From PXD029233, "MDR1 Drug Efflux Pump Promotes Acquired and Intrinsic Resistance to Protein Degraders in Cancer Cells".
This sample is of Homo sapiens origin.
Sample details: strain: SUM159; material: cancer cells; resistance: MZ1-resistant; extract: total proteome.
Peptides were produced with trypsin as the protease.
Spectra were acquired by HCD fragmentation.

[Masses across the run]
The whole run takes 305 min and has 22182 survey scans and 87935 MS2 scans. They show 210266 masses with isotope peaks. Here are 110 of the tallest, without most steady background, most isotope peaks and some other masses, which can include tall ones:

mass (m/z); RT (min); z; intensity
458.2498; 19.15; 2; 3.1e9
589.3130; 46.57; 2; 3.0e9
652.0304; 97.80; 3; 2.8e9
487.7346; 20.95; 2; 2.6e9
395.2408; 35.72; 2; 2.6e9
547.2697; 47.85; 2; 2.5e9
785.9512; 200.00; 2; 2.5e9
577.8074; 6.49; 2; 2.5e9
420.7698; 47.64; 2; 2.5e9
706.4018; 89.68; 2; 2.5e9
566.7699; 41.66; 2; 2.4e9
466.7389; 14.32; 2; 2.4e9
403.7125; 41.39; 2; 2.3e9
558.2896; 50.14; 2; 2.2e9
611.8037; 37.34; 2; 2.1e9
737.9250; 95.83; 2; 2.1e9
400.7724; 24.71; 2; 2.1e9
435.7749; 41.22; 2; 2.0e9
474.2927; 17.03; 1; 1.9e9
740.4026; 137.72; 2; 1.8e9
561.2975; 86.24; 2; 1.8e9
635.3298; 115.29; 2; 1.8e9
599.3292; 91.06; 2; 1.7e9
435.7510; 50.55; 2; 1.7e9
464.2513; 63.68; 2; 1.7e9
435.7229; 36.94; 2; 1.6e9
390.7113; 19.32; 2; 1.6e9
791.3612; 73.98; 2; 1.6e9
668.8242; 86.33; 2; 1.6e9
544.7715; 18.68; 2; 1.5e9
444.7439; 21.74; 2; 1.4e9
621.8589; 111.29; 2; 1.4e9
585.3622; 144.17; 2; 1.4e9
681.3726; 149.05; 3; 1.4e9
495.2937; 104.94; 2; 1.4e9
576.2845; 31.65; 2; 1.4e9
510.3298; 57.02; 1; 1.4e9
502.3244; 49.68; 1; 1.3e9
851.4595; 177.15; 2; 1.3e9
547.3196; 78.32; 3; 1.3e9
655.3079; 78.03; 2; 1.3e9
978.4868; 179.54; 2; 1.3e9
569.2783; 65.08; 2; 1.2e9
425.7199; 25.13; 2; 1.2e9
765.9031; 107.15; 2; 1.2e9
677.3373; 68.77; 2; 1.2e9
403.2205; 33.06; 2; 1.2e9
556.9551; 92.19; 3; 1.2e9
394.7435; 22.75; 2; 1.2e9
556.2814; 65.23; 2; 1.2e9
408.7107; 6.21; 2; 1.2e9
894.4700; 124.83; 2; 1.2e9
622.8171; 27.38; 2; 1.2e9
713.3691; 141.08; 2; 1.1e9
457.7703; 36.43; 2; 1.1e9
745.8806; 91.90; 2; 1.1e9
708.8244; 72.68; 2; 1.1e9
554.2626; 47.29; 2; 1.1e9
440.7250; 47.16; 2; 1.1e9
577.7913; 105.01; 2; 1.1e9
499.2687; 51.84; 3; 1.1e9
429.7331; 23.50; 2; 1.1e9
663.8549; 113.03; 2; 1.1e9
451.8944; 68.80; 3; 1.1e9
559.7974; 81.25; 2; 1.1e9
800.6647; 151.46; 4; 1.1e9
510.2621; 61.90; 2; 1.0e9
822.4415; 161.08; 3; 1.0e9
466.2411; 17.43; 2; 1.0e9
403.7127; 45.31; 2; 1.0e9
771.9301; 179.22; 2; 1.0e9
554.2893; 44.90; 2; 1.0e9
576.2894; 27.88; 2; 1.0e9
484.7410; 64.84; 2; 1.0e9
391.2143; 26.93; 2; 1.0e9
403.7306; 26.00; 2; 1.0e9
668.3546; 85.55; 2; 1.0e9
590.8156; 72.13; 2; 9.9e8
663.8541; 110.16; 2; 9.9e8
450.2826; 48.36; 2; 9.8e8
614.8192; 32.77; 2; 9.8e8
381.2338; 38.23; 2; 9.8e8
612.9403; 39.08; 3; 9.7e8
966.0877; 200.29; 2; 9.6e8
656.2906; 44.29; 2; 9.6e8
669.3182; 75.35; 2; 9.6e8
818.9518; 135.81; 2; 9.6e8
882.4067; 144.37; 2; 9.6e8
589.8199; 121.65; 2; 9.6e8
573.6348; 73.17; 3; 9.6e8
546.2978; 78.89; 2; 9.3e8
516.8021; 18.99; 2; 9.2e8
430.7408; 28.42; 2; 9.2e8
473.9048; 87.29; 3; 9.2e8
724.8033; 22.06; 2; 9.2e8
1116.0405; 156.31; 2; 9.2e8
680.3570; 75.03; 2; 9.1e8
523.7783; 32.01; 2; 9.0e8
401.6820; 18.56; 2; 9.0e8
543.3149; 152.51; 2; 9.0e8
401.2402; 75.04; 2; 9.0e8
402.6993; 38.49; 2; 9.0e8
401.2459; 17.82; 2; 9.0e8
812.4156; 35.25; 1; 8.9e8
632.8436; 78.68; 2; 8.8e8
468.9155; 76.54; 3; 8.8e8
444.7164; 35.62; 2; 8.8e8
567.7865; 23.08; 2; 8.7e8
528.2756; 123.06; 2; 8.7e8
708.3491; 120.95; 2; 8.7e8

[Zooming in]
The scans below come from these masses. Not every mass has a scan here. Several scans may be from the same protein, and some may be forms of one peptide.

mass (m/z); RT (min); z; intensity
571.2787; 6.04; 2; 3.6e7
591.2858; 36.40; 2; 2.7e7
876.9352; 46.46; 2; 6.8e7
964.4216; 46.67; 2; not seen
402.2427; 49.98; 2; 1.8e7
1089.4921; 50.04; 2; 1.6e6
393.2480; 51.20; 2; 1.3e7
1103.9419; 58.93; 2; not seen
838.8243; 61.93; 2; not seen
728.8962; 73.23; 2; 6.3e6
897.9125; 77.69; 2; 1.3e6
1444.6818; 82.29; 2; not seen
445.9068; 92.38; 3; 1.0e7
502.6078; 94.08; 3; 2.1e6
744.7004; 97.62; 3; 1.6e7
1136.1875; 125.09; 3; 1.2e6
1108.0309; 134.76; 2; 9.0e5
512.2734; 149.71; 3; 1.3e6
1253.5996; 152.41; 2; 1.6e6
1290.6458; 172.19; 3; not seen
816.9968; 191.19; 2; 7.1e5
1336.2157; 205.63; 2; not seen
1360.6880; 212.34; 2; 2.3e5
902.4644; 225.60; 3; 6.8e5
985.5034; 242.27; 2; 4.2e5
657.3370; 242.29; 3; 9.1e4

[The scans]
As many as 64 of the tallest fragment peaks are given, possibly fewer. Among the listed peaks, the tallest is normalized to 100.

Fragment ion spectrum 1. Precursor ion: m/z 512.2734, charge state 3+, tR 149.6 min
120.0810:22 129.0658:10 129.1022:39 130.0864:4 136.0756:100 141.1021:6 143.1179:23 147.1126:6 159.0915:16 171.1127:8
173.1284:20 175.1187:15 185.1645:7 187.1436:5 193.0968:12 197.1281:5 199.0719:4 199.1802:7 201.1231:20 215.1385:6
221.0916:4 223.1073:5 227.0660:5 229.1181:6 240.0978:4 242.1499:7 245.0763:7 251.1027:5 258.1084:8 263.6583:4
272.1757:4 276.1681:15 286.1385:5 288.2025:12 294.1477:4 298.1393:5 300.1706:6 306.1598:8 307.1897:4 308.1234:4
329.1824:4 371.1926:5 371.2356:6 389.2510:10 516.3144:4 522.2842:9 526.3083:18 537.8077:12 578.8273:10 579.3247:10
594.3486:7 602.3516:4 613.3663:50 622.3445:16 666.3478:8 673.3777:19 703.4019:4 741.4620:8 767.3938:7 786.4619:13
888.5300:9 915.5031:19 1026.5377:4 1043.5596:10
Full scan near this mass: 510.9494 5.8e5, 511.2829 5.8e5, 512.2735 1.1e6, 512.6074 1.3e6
Annotated peaks:
y1 175.12
y2 276.17
y3 389.25
y4 526.31
y4(2+) 263.66
y5 673.38
y6 786.46
y7 915.50
y8 1043.56
y8(2+) 522.28
y9(2+) 578.83
y10(2+) 622.34
b2 129.07
y3-H2O 371.24
y8-NH3 1026.54
internal SL-CO 173.13
internal LT-CO 187.14
internal GY-CO 193.10
internal LT-H2O 197.13
internal SL 201.12
internal LT 215.14
internal GY 221.09
internal YS-CO 223.11
internal QE-H2O 240.10
internal LQ 242.15
internal YS 251.10
internal QE 258.11
internal GYS 308.12
internal SLQ 329.18
internal LQE 371.19
immonium F 120.08
immonium Y 136.08
y9(2+) isotope 579.32
Likeliest peptide: AGYSLQELFHLTR
ID confidence: secure
Protein: RNA polymerase II-associated protein 1 (RPAP1, Q9BWH6)

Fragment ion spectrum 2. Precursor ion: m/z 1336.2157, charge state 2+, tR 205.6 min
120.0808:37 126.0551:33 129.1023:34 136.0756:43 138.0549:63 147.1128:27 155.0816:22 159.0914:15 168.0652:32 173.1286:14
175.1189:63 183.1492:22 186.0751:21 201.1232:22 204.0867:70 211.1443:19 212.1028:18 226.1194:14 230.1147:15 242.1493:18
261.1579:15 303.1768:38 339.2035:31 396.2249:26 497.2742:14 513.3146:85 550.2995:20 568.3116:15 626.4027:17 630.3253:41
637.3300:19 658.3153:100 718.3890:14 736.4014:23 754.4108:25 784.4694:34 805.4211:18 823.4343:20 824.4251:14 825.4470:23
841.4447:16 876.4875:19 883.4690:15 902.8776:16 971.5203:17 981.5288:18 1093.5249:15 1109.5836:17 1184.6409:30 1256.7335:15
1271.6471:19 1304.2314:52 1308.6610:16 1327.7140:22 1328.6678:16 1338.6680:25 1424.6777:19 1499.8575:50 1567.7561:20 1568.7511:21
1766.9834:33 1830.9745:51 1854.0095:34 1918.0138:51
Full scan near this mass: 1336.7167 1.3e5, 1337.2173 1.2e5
Annotated peaks:
y1 175.12
y3 303.18
y5 513.31
y6 626.40
y8 784.47
y15 1499.86
y18 1830.97
y19 1918.01
b2 155.08
b4 396.22
b5 497.27
b6 568.31
b8 754.41
b9 841.44
y18-CH4SO 1766.98
y19-CH4SO 1854.01
b6-H2O 550.30
b7-H2O 637.33
b8-H2O 736.40
b9-H2O 823.43
b9-NH3 824.43
prec-NH3(2+) 1327.71
internal IGA 242.15
internal PLQ 339.20
immonium F 120.08
Likeliest peptide: GPLQTASVSPSM(+15.99)PFSASLLGTLPIGAR
ID confidence: probable
Protein: Zinc finger CCCH domain-containing protein 7A (ZC3H7A, Q8IWR0)

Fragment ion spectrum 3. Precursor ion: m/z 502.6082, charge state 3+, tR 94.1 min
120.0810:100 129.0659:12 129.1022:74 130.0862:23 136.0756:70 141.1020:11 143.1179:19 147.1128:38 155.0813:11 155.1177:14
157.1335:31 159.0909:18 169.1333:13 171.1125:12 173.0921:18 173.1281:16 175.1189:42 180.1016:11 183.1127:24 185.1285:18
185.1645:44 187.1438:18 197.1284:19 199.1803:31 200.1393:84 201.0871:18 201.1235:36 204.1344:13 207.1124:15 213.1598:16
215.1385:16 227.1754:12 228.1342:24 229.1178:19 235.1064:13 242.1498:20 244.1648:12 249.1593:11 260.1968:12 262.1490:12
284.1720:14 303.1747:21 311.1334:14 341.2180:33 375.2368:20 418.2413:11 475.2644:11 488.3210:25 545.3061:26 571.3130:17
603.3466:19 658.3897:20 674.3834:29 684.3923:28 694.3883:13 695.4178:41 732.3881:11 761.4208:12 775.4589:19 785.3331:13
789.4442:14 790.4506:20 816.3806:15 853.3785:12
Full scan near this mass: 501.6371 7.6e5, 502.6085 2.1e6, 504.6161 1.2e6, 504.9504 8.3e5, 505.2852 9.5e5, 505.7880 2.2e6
Annotated peaks:
y1 175.12
y2 262.15
y3 375.24
y4 488.32
y5 603.35
y6 674.38
b5 571.31
b6 684.39
Likeliest peptide: KLEEALM(+15.99)ADILSR as its M+1 isotope
ID confidence: probable
Protein: Methyl-CpG-binding domain protein 2 (MBD2, Q9UBB5)

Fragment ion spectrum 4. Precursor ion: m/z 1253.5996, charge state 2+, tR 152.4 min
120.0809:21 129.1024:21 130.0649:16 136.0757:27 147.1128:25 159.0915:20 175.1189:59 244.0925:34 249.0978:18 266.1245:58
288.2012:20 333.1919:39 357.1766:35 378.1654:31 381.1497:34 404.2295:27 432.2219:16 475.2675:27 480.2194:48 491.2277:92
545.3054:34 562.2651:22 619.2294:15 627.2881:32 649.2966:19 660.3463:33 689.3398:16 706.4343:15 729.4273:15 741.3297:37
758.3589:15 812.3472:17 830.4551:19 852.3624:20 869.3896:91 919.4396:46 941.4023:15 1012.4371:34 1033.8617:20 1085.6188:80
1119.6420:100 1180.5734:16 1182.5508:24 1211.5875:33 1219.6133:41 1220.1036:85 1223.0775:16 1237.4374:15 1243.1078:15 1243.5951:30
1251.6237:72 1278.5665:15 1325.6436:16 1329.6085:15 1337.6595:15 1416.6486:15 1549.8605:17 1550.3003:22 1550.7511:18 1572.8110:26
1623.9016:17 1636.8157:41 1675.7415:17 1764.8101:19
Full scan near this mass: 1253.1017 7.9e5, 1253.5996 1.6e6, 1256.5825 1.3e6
Annotated peaks:
y1 147.11
y2 333.19
y3 404.23
y4 475.27
y6 660.35
y8 830.46
y11 1211.59
y15 1636.82
b2 266.12
b3 381.15
b4 480.22
b5 627.29
b6 741.33
b7 869.39
b10 1180.57
b14 1675.74
y1-H2O 129.10
y15-CH4SO 1572.81
b2-NH3 249.10
b7-NH3 852.36
immonium F 120.08
immonium W 159.09
Likeliest peptide: HQDVFNQPTLNSFM(+15.99)GLGQAAWK as its M+1 isotope
ID confidence: secure
Protein: Fumarylacetoacetase (FAH, P16930)

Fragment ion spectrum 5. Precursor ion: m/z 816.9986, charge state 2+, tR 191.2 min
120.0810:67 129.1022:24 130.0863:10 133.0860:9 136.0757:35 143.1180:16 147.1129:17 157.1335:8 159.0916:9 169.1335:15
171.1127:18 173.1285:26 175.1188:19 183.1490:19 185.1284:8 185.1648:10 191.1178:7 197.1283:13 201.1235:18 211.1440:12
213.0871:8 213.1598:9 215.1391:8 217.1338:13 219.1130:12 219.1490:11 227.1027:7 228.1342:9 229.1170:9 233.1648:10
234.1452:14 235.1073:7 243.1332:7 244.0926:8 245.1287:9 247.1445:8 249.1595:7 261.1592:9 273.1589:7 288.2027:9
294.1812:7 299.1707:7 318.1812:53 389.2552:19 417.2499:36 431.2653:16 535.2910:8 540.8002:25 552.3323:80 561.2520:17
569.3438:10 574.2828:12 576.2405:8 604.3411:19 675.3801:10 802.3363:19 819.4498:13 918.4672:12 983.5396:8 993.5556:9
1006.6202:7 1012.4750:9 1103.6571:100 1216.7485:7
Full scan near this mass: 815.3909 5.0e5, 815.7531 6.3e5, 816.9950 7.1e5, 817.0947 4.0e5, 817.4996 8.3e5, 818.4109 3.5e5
Annotated peaks:
y1 175.12
y2 288.20
y5 569.34
y11 1103.66
y11(2+) 552.33
y12 1216.75
b2 171.11
b3 318.18
b4 417.25
a2 143.12
a4 389.26
internal PV-CO 169.13
internal SL-CO 173.13
internal IP-CO 183.15
internal VI-CO 185.16
internal AF-CO 191.12
internal PV 197.13
internal SL 201.12
internal IP 211.14
internal VI 213.16
internal AF 219.11
internal FV-CO 219.15
internal FV 247.14
internal PPV 294.18
internal AFVI 431.27
immonium F 120.08
Likeliest peptide: VAFVIPPVVAAPPSLR
ID confidence: secure
Protein: E1A-binding protein p400 (EP400, Q96L91)

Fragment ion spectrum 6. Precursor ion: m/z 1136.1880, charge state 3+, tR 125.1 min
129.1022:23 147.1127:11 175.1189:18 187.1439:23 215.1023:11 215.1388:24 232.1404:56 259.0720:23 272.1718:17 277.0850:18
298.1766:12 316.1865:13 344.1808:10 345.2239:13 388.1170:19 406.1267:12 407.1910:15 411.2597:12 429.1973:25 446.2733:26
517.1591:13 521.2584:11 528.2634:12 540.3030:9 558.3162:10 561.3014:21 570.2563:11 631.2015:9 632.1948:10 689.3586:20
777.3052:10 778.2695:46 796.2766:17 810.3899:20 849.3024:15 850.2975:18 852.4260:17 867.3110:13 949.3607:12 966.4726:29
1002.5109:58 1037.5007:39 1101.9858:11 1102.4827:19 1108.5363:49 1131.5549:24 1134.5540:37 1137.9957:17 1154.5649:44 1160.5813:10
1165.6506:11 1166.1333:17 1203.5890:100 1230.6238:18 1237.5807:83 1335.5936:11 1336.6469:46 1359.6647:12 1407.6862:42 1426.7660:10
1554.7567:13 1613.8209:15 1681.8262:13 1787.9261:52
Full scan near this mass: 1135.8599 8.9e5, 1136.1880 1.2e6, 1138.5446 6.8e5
Annotated peaks: -
Likeliest peptide: not identified

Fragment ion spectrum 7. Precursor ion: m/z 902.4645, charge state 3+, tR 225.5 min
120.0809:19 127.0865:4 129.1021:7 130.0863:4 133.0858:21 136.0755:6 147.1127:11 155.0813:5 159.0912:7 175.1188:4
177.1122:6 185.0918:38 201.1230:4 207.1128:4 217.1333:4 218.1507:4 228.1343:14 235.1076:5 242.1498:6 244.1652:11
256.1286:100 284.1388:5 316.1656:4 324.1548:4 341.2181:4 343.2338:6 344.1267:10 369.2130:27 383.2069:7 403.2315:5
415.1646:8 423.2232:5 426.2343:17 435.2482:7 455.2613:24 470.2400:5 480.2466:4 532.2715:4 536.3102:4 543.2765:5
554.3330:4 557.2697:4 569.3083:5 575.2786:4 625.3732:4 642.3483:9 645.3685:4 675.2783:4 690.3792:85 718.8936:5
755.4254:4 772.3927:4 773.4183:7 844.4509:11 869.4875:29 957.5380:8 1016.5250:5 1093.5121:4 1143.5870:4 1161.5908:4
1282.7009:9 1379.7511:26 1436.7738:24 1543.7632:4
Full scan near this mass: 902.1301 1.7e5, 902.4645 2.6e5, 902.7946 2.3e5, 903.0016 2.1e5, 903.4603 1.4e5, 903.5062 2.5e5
Annotated peaks:
y1 147.11
y2 244.17
y4 455.26
y4(2+) 228.13
y5 554.33
y6 625.37
y8 869.49
y8(2+) 435.25
y9 1016.53
y14 1543.76
y14(2+) 772.39
b2 235.11
b11 1161.59
y1-H2O 129.10
y1-NH3 130.09
b6-H2O 575.28
b11-H2O 1143.59
a2 207.11
internal PFA 316.17
internal PMD 344.13
internal PWV 383.21
internal PMDA 415.16
internal VSPW 470.24
immonium F 120.08
immonium W 159.09
Likeliest peptide: SFGTTVSPWVVPMDALM(+15.99)PFAVPNPK as its M+1 isotope
ID confidence: probable
Protein: Fumarylacetoacetase (FAH, P16930)

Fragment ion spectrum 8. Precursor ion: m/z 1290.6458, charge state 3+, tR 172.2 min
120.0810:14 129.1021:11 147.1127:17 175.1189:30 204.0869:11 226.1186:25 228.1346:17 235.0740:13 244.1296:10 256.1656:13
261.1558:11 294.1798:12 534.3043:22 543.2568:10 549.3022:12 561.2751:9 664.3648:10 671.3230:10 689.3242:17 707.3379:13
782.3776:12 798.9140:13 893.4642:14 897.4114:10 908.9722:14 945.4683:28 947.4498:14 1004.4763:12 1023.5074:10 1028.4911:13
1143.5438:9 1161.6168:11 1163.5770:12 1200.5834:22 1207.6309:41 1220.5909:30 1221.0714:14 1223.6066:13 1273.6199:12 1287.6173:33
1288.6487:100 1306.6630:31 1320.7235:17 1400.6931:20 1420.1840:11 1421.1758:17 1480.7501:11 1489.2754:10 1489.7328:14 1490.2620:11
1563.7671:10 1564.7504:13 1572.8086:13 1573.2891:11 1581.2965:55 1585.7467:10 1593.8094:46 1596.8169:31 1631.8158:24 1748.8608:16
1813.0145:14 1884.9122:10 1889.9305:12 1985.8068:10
Annotated peaks:
y1 175.12
y5 549.30
y9 893.46
y11 1143.54
y12 1200.58
y13 1287.62
y14 1400.69
y16 1596.82
y16(2+) 798.91
y19 1884.91
y29(2+) 1489.28
y31(2+) 1581.30
y32(2+) 1631.82
y34(2+) 1748.86
b3 244.13
b7 707.34
y29-NH3(2+) 1480.75
y31-NH3(2+) 1572.81
b3-H2O 226.12
b7-H2O 689.32
b15-H2O 1585.75
immonium F 120.08
Likeliest peptide: GSVQSFTPSPVEYHSPGLISNSPVLSGSYSSGISSLSR as its M+2 isotope
ID confidence: probable
Protein: Dedicator of cytokinesis protein 4 (DOCK4, Q8N1I0)

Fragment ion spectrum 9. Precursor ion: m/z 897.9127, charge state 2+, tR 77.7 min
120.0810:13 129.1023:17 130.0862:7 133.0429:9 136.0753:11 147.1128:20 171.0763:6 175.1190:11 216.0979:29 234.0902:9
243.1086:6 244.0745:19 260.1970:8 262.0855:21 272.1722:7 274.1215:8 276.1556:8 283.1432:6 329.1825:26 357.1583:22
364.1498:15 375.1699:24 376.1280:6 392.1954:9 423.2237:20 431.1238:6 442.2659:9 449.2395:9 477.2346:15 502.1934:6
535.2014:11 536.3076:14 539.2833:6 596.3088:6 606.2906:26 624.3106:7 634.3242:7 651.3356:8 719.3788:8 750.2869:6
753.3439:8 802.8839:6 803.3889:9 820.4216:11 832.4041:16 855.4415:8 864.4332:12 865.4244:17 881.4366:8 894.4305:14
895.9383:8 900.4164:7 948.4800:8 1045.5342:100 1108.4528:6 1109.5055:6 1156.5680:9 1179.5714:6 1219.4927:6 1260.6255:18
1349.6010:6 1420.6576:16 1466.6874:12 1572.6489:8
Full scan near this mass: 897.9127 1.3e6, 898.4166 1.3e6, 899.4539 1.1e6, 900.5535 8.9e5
Annotated peaks:
y1 147.11
y2 260.20
y5 606.29
y6 719.38
y7 820.42
y9 948.48
y10 1045.53
y12 1260.63
y13 1420.66
b2 262.09
b3 375.17
b4 535.20
b6 750.29
y1-H2O 129.10
y1-NH3 130.09
y7-NH3 803.39
y11-NH3 1156.57
b2-H2O 244.07
b3-H2O 357.16
a1 133.04
a2 234.09
internal SQ 216.10
internal LC(+57.02) 274.12
internal C(+57.02)SQ 376.13
Likeliest peptide: C(+57.02)TLC(+57.02)SQPGATIGC(+57.02)EIK
ID confidence: secure
Protein: PHD finger protein 6 (PHF6, Q8IWS0)

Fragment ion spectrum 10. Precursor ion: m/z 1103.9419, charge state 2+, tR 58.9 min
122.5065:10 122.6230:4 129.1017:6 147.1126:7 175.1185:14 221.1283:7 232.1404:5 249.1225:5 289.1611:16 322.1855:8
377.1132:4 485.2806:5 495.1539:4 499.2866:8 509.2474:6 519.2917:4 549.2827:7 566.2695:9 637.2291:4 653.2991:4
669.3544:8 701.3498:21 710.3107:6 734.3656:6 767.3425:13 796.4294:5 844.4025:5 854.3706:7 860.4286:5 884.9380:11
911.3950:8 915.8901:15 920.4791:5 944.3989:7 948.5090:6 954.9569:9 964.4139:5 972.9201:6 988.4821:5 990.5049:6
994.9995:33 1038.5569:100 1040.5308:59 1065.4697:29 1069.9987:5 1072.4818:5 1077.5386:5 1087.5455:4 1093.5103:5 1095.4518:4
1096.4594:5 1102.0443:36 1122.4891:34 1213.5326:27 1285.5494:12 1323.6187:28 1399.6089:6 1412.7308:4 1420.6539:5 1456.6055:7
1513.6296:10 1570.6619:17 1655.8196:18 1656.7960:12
Annotated peaks:
y1 175.12
y2 232.14
y3 289.16
y5 509.25
y6 566.27
y7 653.30
y8 710.31
y9 767.34
y10 854.37
y11 911.40
y13 1065.47
y14 1122.49
y15 1285.55
y16 1399.61
y17 1456.61
y18 1513.63
y19 1570.66
y21(2+) 915.89
y22(2+) 944.40
y23(2+) 972.92
b4 377.11
b6 637.23
y23-NH3(2+) 964.41
Likeliest peptide: N(+0.98)M(+15.99)GGPYGGGNYGPGGSGGSGGYGGR
ID confidence: secure
Protein: Heterogeneous nuclear ribonucleoproteins A2/B1 (HNRNPA2B1, P22626)

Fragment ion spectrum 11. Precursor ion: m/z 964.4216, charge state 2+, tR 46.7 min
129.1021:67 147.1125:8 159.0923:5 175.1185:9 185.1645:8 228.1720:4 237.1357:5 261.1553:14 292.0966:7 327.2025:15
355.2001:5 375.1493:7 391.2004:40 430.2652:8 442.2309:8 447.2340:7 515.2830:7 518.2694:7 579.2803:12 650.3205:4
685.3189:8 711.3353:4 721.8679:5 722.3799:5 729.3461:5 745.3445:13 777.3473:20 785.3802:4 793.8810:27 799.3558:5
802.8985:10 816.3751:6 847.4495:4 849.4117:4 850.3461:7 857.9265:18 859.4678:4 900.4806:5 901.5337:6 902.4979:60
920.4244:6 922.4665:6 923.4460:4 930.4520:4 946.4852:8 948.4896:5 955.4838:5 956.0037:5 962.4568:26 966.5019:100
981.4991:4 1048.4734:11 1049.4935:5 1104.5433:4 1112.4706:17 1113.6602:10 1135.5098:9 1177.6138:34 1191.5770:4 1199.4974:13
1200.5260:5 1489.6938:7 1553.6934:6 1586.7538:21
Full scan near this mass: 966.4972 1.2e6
Annotated peaks:
y1 175.12
y7 799.36
y10 1112.47
y11 1199.50
y13(2+) 685.32
y15 1553.69
y15(2+) 777.35
b4 375.15
b8 729.35
b9 816.38
y10-CH4SO 1048.47
y11-CH4SO 1135.51
y15-CH4SO 1489.69
b8-H2O 711.34
Likeliest peptide: ASDTPSGLSPTDTM(+15.99)GTAM(+15.99)R
ID confidence: probable
Protein: RNA polymerase II-associated protein 1 (RPAP1, Q9BWH6)

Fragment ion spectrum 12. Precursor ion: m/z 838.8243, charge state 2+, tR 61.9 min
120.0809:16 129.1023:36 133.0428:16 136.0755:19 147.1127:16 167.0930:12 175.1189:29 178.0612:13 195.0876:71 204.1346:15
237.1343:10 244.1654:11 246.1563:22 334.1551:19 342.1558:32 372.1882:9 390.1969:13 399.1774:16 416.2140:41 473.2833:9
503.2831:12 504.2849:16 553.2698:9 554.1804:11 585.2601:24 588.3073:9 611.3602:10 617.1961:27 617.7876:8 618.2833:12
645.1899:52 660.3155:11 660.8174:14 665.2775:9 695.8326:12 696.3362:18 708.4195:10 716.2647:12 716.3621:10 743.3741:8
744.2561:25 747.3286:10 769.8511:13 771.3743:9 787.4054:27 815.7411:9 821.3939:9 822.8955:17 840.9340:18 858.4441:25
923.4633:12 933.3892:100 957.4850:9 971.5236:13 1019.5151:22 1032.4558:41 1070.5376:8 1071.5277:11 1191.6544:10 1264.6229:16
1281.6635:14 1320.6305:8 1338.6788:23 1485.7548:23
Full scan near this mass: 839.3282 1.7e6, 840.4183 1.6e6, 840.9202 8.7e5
Annotated peaks:
y1 175.12
y2 246.16
y5 618.28
y6 747.33
y8 933.39
y9 1032.46
y10(2+) 585.26
y11(2+) 665.28
b5 645.19
b6 744.26
a5 617.20
a6 716.26
immonium F 120.08
immonium C(cam) 133.04
Likeliest peptide: C(+39.99)GFC(+57.02)HVGEEENEAR
ID confidence: favoured
Protein: PHD finger protein 6 (PHF6, Q8IWS0), if the peptide is right

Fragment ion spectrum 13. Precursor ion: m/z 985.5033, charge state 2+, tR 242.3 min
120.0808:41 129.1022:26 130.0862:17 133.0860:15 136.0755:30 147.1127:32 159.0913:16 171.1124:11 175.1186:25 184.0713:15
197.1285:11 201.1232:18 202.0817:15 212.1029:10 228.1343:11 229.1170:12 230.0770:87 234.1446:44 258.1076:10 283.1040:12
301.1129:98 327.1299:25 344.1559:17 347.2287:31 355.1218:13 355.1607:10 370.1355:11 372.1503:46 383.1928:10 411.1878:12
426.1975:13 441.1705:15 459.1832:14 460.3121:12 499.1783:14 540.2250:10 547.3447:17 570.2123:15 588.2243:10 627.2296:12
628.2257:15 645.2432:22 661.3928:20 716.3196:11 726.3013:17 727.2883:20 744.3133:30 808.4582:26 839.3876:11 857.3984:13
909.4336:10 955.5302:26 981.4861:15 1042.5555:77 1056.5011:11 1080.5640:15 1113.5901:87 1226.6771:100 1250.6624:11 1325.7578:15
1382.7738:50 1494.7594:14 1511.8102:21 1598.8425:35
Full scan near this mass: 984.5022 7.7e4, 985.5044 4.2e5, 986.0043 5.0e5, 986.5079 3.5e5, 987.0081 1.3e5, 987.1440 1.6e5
Annotated peaks:
y1 147.11
y2 234.14
y3 347.23
y4 460.31
y5 547.34
y6 661.39
y7 808.46
y8 955.53
y9 1042.56
y10 1113.59
y11 1226.68
y13 1382.77
y14 1511.81
y15 1598.84
b2 230.08
b3 301.11
b4 372.15
b5 459.18
b6 588.22
b7 645.24
b8 744.31
b9 857.40
y1-H2O 129.10
y1-NH3 130.09
b3-H2O 283.10
b4-NH3 355.12
b5-H2O 441.17
b6-H2O 570.21
b7-NH3 628.23
b8-H2O 726.30
b8-NH3 727.29
b9-H2O 839.39
a2 202.08
a4 344.16
a8 716.32
internal SL 201.12
internal N(+0.98)AA 258.11
immonium F 120.08
Likeliest peptide: NN(+0.98)AASEGVLASFFNSLLSK
ID confidence: favoured
Runners-up: N(+0.98)NAASEGVLASFFNSLLSK - outside chance
Same sequence; the site is what is uncertain.
Protein: Cytoplasmic dynein 1 light intermediate chain 2 (DYNC1LI2, O43237)

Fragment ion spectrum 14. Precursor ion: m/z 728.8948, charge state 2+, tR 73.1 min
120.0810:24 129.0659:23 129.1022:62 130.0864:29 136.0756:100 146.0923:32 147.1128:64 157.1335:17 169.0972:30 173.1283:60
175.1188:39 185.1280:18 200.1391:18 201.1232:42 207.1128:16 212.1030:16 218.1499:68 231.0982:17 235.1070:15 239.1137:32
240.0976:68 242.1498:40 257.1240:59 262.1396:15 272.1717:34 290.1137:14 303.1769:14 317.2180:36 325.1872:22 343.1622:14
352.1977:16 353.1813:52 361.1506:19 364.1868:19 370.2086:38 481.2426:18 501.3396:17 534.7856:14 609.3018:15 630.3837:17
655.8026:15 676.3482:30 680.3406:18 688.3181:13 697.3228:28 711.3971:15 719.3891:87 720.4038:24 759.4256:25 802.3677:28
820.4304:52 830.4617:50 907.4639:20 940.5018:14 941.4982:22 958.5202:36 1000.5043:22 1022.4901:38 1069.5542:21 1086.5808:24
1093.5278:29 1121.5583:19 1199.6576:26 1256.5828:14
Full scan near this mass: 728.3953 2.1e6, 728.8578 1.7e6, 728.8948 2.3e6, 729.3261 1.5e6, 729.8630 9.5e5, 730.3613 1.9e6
Annotated peaks: -
Likeliest peptide: unassigned

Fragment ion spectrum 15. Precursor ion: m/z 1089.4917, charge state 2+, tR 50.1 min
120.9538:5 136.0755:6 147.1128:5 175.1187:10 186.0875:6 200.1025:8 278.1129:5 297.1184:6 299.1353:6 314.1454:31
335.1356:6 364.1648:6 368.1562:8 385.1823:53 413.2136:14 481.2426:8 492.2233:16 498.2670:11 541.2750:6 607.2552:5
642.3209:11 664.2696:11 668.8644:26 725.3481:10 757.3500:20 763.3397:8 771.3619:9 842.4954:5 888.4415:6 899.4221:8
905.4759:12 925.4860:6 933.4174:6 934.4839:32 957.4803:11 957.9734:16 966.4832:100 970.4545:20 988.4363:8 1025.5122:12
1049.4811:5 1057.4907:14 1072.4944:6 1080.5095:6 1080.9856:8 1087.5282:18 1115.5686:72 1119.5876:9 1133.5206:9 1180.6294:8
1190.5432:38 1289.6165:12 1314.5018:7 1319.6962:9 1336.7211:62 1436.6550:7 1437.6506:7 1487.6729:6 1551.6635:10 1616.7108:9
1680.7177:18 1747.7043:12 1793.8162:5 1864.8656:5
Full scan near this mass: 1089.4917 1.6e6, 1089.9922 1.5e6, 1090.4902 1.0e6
Annotated peaks:
y1 147.11
y3 413.21
y4 541.28
y5 642.32
y6 771.36
y7 899.42
y8 970.45
y9 1133.52
y10 1190.54
y11 1289.62
y12 1436.66
y13 1551.66
y14 1680.72
y15 1793.82
b2 186.09
b3 314.15
b4 385.18
b5 498.27
b9 988.44
y13-CH4SO 1487.67
y14-CH4SO 1616.71
b3-NH3 297.12
b4-NH3 368.16
b5-NH3 481.24
prec-CH4SO(2+) 1057.49
prec-NH3(2+) 1080.99
immonium Y 136.08
y12 isotope 1437.65
Likeliest peptide: NAQAIEDM(+15.99)VGYAQETQHEK
ID confidence: secure
Protein: 26S proteasome non-ATPase regulatory subunit 1 (PSMD1, Q99460)

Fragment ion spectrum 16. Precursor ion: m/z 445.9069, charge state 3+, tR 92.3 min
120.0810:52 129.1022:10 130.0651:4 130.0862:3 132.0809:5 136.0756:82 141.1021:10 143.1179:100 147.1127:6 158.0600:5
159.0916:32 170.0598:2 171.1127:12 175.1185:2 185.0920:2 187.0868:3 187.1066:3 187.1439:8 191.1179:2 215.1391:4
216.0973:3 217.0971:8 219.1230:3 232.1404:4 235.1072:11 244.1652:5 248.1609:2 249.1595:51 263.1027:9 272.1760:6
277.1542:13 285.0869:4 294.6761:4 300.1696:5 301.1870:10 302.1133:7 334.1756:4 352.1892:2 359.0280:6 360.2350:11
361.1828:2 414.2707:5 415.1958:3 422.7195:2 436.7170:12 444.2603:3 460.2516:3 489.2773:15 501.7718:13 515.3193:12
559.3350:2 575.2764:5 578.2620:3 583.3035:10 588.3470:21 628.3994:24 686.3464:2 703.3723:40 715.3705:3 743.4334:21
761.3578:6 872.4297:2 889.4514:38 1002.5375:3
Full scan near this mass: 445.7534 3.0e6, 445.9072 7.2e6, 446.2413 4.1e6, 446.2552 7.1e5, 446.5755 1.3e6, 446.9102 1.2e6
Annotated peaks:
y1 147.11
y3 360.24
y4 489.28
y5 588.35
y5(2+) 294.68
y6 703.37
y6(2+) 352.19
y7 889.45
y8 1002.54
y8(2+) 501.77
y9(2+) 583.30
b2 171.11
b3 334.18
y1-H2O 129.10
y1-NH3 130.09
y6-NH3 686.35
y7-NH3 872.43
y7-NH3(2+) 436.72
a2 143.12
internal IY-CO 249.16
internal LW-CO 272.18
internal IY 277.15
internal LW 300.17
internal WD 302.11
internal LWD 415.20
internal YLWD 578.26
immonium Y 136.08
immonium W 159.09
Likeliest peptide: GIYLWDVEGRK
ID confidence: secure
Protein: Ornithine aminotransferase, mitochondrial (OAT, P04181)
Another precursor seems to contribute: FDITIGPK/2 at m/z 445.75, with y2 244.17, b2 263.10, y3 301.19, y4 414.27, y5 515.32, y6 628.40, y7 743.43

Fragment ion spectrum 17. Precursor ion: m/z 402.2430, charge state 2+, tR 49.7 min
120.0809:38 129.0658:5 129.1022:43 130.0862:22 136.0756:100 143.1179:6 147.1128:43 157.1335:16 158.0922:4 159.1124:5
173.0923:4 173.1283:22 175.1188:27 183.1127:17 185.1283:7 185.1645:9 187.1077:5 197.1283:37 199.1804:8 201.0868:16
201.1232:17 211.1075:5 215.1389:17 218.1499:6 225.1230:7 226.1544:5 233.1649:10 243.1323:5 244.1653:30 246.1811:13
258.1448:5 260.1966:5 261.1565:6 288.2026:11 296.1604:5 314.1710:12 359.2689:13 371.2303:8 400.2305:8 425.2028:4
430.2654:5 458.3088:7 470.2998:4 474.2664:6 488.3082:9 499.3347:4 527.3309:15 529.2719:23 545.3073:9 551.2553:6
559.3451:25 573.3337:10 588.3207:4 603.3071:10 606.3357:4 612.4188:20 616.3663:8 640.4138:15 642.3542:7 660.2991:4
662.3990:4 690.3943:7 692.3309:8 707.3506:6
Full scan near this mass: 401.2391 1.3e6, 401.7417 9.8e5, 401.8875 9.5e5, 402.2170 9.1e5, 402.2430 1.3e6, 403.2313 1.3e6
Annotated peaks: -
Likeliest peptide: not identified

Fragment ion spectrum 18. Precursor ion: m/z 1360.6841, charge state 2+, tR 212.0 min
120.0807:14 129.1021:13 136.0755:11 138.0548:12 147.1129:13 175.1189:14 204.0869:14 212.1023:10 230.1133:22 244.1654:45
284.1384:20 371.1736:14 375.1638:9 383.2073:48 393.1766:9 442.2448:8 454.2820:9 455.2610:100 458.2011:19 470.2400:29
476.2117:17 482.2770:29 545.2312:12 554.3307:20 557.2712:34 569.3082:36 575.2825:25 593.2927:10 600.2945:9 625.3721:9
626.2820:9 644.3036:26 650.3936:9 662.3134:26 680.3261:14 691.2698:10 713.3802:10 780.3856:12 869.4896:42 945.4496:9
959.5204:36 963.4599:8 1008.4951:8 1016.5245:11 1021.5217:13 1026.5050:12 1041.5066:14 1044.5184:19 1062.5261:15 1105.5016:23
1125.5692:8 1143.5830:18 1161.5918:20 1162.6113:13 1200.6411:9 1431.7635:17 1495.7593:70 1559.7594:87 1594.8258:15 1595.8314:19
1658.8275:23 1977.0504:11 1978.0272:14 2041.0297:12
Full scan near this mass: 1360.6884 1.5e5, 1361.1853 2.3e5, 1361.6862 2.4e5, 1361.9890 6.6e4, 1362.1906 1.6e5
Annotated peaks:
y1 147.11
y2 244.17
y4 455.26
y5 554.33
y6 625.37
y8 869.49
y9 1016.52
y11 1200.64
y14 1559.76
y14(2+) 780.39
y15 1658.83
y18 2041.03
b4 393.18
b6 593.29
b7 680.33
b9 963.46
b10 1062.53
b11 1161.59
y1-H2O 129.10
y14-CH4SO 1495.76
y15-CH4SO 1594.83
b4-H2O 375.16
b5-H2O 476.21
b6-H2O 575.28
b7-H2O 662.31
b9-H2O 945.45
b10-H2O 1044.52
b11-H2O 1143.58
internal PN 212.10
internal PW 284.14
internal SPW 371.17
internal PWV 383.21
internal VSPW 470.24
internal PWVV 482.28
immonium F 120.08
y15-CH4SO isotope 1595.83
Likeliest peptide: SFGTTVSPWVVPM(+15.99)DALM(+15.99)PFAVPNPK
ID confidence: secure
Protein: Fumarylacetoacetase (FAH, P16930)

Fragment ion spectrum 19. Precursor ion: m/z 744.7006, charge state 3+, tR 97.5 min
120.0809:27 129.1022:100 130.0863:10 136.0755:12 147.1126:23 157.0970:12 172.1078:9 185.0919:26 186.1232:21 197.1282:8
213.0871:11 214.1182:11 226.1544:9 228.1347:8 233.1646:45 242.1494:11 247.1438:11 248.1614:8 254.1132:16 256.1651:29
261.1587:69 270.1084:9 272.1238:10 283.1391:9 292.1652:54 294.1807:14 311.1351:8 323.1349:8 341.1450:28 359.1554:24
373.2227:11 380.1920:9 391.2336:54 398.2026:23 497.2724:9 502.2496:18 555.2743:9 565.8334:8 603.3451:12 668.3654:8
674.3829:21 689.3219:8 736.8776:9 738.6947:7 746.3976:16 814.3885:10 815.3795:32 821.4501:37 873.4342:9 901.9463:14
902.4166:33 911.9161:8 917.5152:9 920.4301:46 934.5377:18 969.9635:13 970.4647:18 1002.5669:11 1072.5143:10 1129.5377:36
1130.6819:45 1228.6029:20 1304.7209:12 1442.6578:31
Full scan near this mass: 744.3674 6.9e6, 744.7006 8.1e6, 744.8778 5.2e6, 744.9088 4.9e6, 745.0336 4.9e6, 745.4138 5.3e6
Annotated peaks:
y1 147.11
y2 261.16
y9 1002.57
y10(2+) 565.83
y15(2+) 873.43
y16(2+) 901.95
y1-H2O 129.10
y1-NH3 130.09
b3-H2O 283.14
a2 172.11
prec-H2O(3+) 738.69
immonium F 120.08
Likeliest peptide: QATEGPC(+57.02)NM(+15.99)PKPGVFDLINK
ID confidence: probable
Protein: Enoyl-CoA delta isomerase 2 (ECI2, O75521)

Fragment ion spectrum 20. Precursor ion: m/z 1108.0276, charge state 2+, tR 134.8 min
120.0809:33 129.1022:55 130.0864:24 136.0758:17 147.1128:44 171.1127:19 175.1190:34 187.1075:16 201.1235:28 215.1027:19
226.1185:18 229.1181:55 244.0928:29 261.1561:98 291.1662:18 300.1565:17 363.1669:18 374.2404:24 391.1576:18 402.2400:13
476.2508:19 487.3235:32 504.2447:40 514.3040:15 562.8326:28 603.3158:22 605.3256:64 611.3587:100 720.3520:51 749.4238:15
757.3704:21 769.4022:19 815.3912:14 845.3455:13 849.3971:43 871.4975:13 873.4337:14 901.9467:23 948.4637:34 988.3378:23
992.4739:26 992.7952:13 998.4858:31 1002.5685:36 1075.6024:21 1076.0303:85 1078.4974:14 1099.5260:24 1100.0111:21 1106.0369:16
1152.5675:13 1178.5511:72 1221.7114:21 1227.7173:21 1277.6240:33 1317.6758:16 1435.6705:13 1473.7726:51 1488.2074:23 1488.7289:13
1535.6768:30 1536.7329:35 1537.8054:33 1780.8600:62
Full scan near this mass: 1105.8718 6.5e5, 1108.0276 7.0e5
Relative to scan 19, this peptide measures about 17.04 Da lighter. Shared peaks include scan 19's y1, y2, y9, y15(2+) and y16(2+).
Annotated peaks:
y1 147.11
y2 261.16
y3 374.24
y4 487.32
y6 749.42
y9 1002.57
y11 1227.72
y15(2+) 873.43
y16(2+) 901.95
b9 988.34
y1-H2O 129.10
y1-NH3 130.09
prec-CH4SO(2+) 1076.03
prec-NH3(2+) 1099.53
immonium F 120.08
Likeliest peptide: (-17.03)-QATEGPC(+57.02)NM(+15.99)PKPGVFDLINK
ID confidence: probable
Protein: Enoyl-CoA delta isomerase 2 (ECI2, O75521)

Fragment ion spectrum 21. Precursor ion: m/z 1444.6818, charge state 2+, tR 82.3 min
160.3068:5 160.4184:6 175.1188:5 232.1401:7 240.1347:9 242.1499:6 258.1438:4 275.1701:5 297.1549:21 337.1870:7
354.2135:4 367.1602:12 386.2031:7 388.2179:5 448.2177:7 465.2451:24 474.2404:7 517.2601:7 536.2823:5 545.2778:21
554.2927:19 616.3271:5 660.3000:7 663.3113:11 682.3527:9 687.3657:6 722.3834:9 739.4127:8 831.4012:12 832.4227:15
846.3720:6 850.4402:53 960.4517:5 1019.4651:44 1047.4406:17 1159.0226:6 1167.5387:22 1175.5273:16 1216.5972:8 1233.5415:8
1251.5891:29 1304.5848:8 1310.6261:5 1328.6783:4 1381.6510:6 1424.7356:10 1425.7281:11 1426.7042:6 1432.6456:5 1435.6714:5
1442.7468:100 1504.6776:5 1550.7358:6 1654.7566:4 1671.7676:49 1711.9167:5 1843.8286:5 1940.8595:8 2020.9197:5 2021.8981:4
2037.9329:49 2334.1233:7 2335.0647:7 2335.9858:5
Annotated peaks:
y1 175.12
y2 232.14
y6 474.24
y7 545.28
y8 660.30
y10 846.37
y12 1047.44
y14 1233.54
y15 1304.58
y16 1432.65
y19 1671.77
y21 1843.83
y22 1940.86
y23 2037.93
y23(2+) 1019.47
y26(2+) 1167.54
y28(2+) 1251.59
b3 258.14
b4 386.20
b6 554.29
b8 722.38
b9 850.44
b13 1216.60
y19-NH3 1654.76
y23-NH3 2020.92
y26-NH3(2+) 1159.02
b3-H2O 240.13
b5-H2O 465.25
b6-H2O 536.28
b9-H2O 832.42
prec-NH3(2+) 1435.67
internal LQ 242.15
internal QPA 297.15
internal PAPA 337.19
internal PPGD 367.16
Likeliest peptide: GSLQPAPAQPPGDPAAQASVSNGEDAGGGAGR as its M+1 isotope
ID confidence: probable
Protein: Ubiquitin domain-containing protein UBFD1 (UBFD1, O14562)

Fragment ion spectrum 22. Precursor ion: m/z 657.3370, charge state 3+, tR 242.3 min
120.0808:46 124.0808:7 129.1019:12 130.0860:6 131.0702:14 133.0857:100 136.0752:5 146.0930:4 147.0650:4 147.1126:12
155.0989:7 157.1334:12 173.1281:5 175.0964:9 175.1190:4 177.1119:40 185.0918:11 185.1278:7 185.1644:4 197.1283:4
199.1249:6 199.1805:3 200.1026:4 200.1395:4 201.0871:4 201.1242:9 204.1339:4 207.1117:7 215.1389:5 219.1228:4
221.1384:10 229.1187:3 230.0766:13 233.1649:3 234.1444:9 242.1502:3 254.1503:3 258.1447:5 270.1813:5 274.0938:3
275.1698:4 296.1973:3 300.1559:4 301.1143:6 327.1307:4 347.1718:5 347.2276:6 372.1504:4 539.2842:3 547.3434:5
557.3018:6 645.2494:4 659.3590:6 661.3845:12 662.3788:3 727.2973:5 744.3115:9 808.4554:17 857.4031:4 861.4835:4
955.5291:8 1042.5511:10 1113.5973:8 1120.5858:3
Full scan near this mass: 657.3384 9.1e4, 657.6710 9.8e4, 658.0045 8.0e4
Annotated peaks:
y1 147.11
y2 234.14
y3 347.23
y5 547.34
y6 661.38
y7 808.46
y8 955.53
y9 1042.55
y10 1113.60
y10(2+) 557.30
b2 230.08
b3 301.11
b4 372.15
b7 645.25
b8 744.31
b9 857.40
y1-H2O 129.10
y1-NH3 130.09
b8-NH3 727.30
internal GVL 270.18
immonium F 120.08
Likeliest peptide: NN(+0.98)AASEGVLASFFNSLLSK
ID confidence: uncertain
Runners-up: N(+0.98)NAASEGVLASFFNSLLSK - uncertain
Same sequence; the site is what is uncertain.
Protein: Cytoplasmic dynein 1 light intermediate chain 2 (DYNC1LI2, O43237)

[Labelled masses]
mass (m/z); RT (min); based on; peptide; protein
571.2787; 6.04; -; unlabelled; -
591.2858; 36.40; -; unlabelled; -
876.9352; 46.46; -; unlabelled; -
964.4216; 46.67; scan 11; ASDTPSGLSPTDTM(+15.99)GTAM(+15.99)R; RPAP1
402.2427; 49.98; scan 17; unlabelled; -
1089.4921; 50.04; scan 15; NAQAIEDM(+15.99)VGYAQETQHEK; PSMD1
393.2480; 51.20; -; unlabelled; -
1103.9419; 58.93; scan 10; N(+0.98)M(+15.99)GGPYGGGNYGPGGSGGSGGYGGR; HNRNPA2B1
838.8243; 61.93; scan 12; C(+39.99)GFC(+57.02)HVGEEENEAR (uncertain); PHF6, if the peptide is right
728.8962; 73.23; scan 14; unlabelled; -
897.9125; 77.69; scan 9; C(+57.02)TLC(+57.02)SQPGATIGC(+57.02)EIK; PHF6
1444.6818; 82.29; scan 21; GSLQPAPAQPPGDPAAQASVSNGEDAGGGAGR as its M+1 isotope; UBFD1
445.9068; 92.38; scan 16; GIYLWDVEGRK; OAT
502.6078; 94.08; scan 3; KLEEALM(+15.99)ADILSR as its M+1 isotope; MBD2
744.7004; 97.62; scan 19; QATEGPC(+57.02)NM(+15.99)PKPGVFDLINK; ECI2
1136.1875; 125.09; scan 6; unlabelled; -
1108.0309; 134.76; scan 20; (-17.03)-QATEGPC(+57.02)NM(+15.99)PKPGVFDLINK; ECI2
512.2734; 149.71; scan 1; AGYSLQELFHLTR; RPAP1
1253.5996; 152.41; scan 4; HQDVFNQPTLNSFM(+15.99)GLGQAAWK as its M+1 isotope; FAH
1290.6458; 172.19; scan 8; GSVQSFTPSPVEYHSPGLISNSPVLSGSYSSGISSLSR as its M+2 isotope; DOCK4
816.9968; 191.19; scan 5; VAFVIPPVVAAPPSLR; EP400
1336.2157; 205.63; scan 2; GPLQTASVSPSM(+15.99)PFSASLLGTLPIGAR; ZC3H7A
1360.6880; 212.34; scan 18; SFGTTVSPWVVPM(+15.99)DALM(+15.99)PFAVPNPK; FAH
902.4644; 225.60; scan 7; SFGTTVSPWVVPMDALM(+15.99)PFAVPNPK as its M+1 isotope; FAH
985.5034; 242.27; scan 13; NN(+0.98)AASEGVLASFFNSLLSK (site uncertain); DYNC1LI2
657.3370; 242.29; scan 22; NN(+0.98)AASEGVLASFFNSLLSK (site uncertain); DYNC1LI2

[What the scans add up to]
- Scans 1 and 11: 2 peptides of RNA polymerase II-associated protein 1 (RPAP1, Q9BWH6). These scans cover residues 388-400 and 1113-1131 of its 1393 residues.
- Scans 4, 7 and 18: 2 peptides of Fumarylacetoacetase (FAH, P16930). These scans cover residues 58-79 and 254-278 of its 419 residues.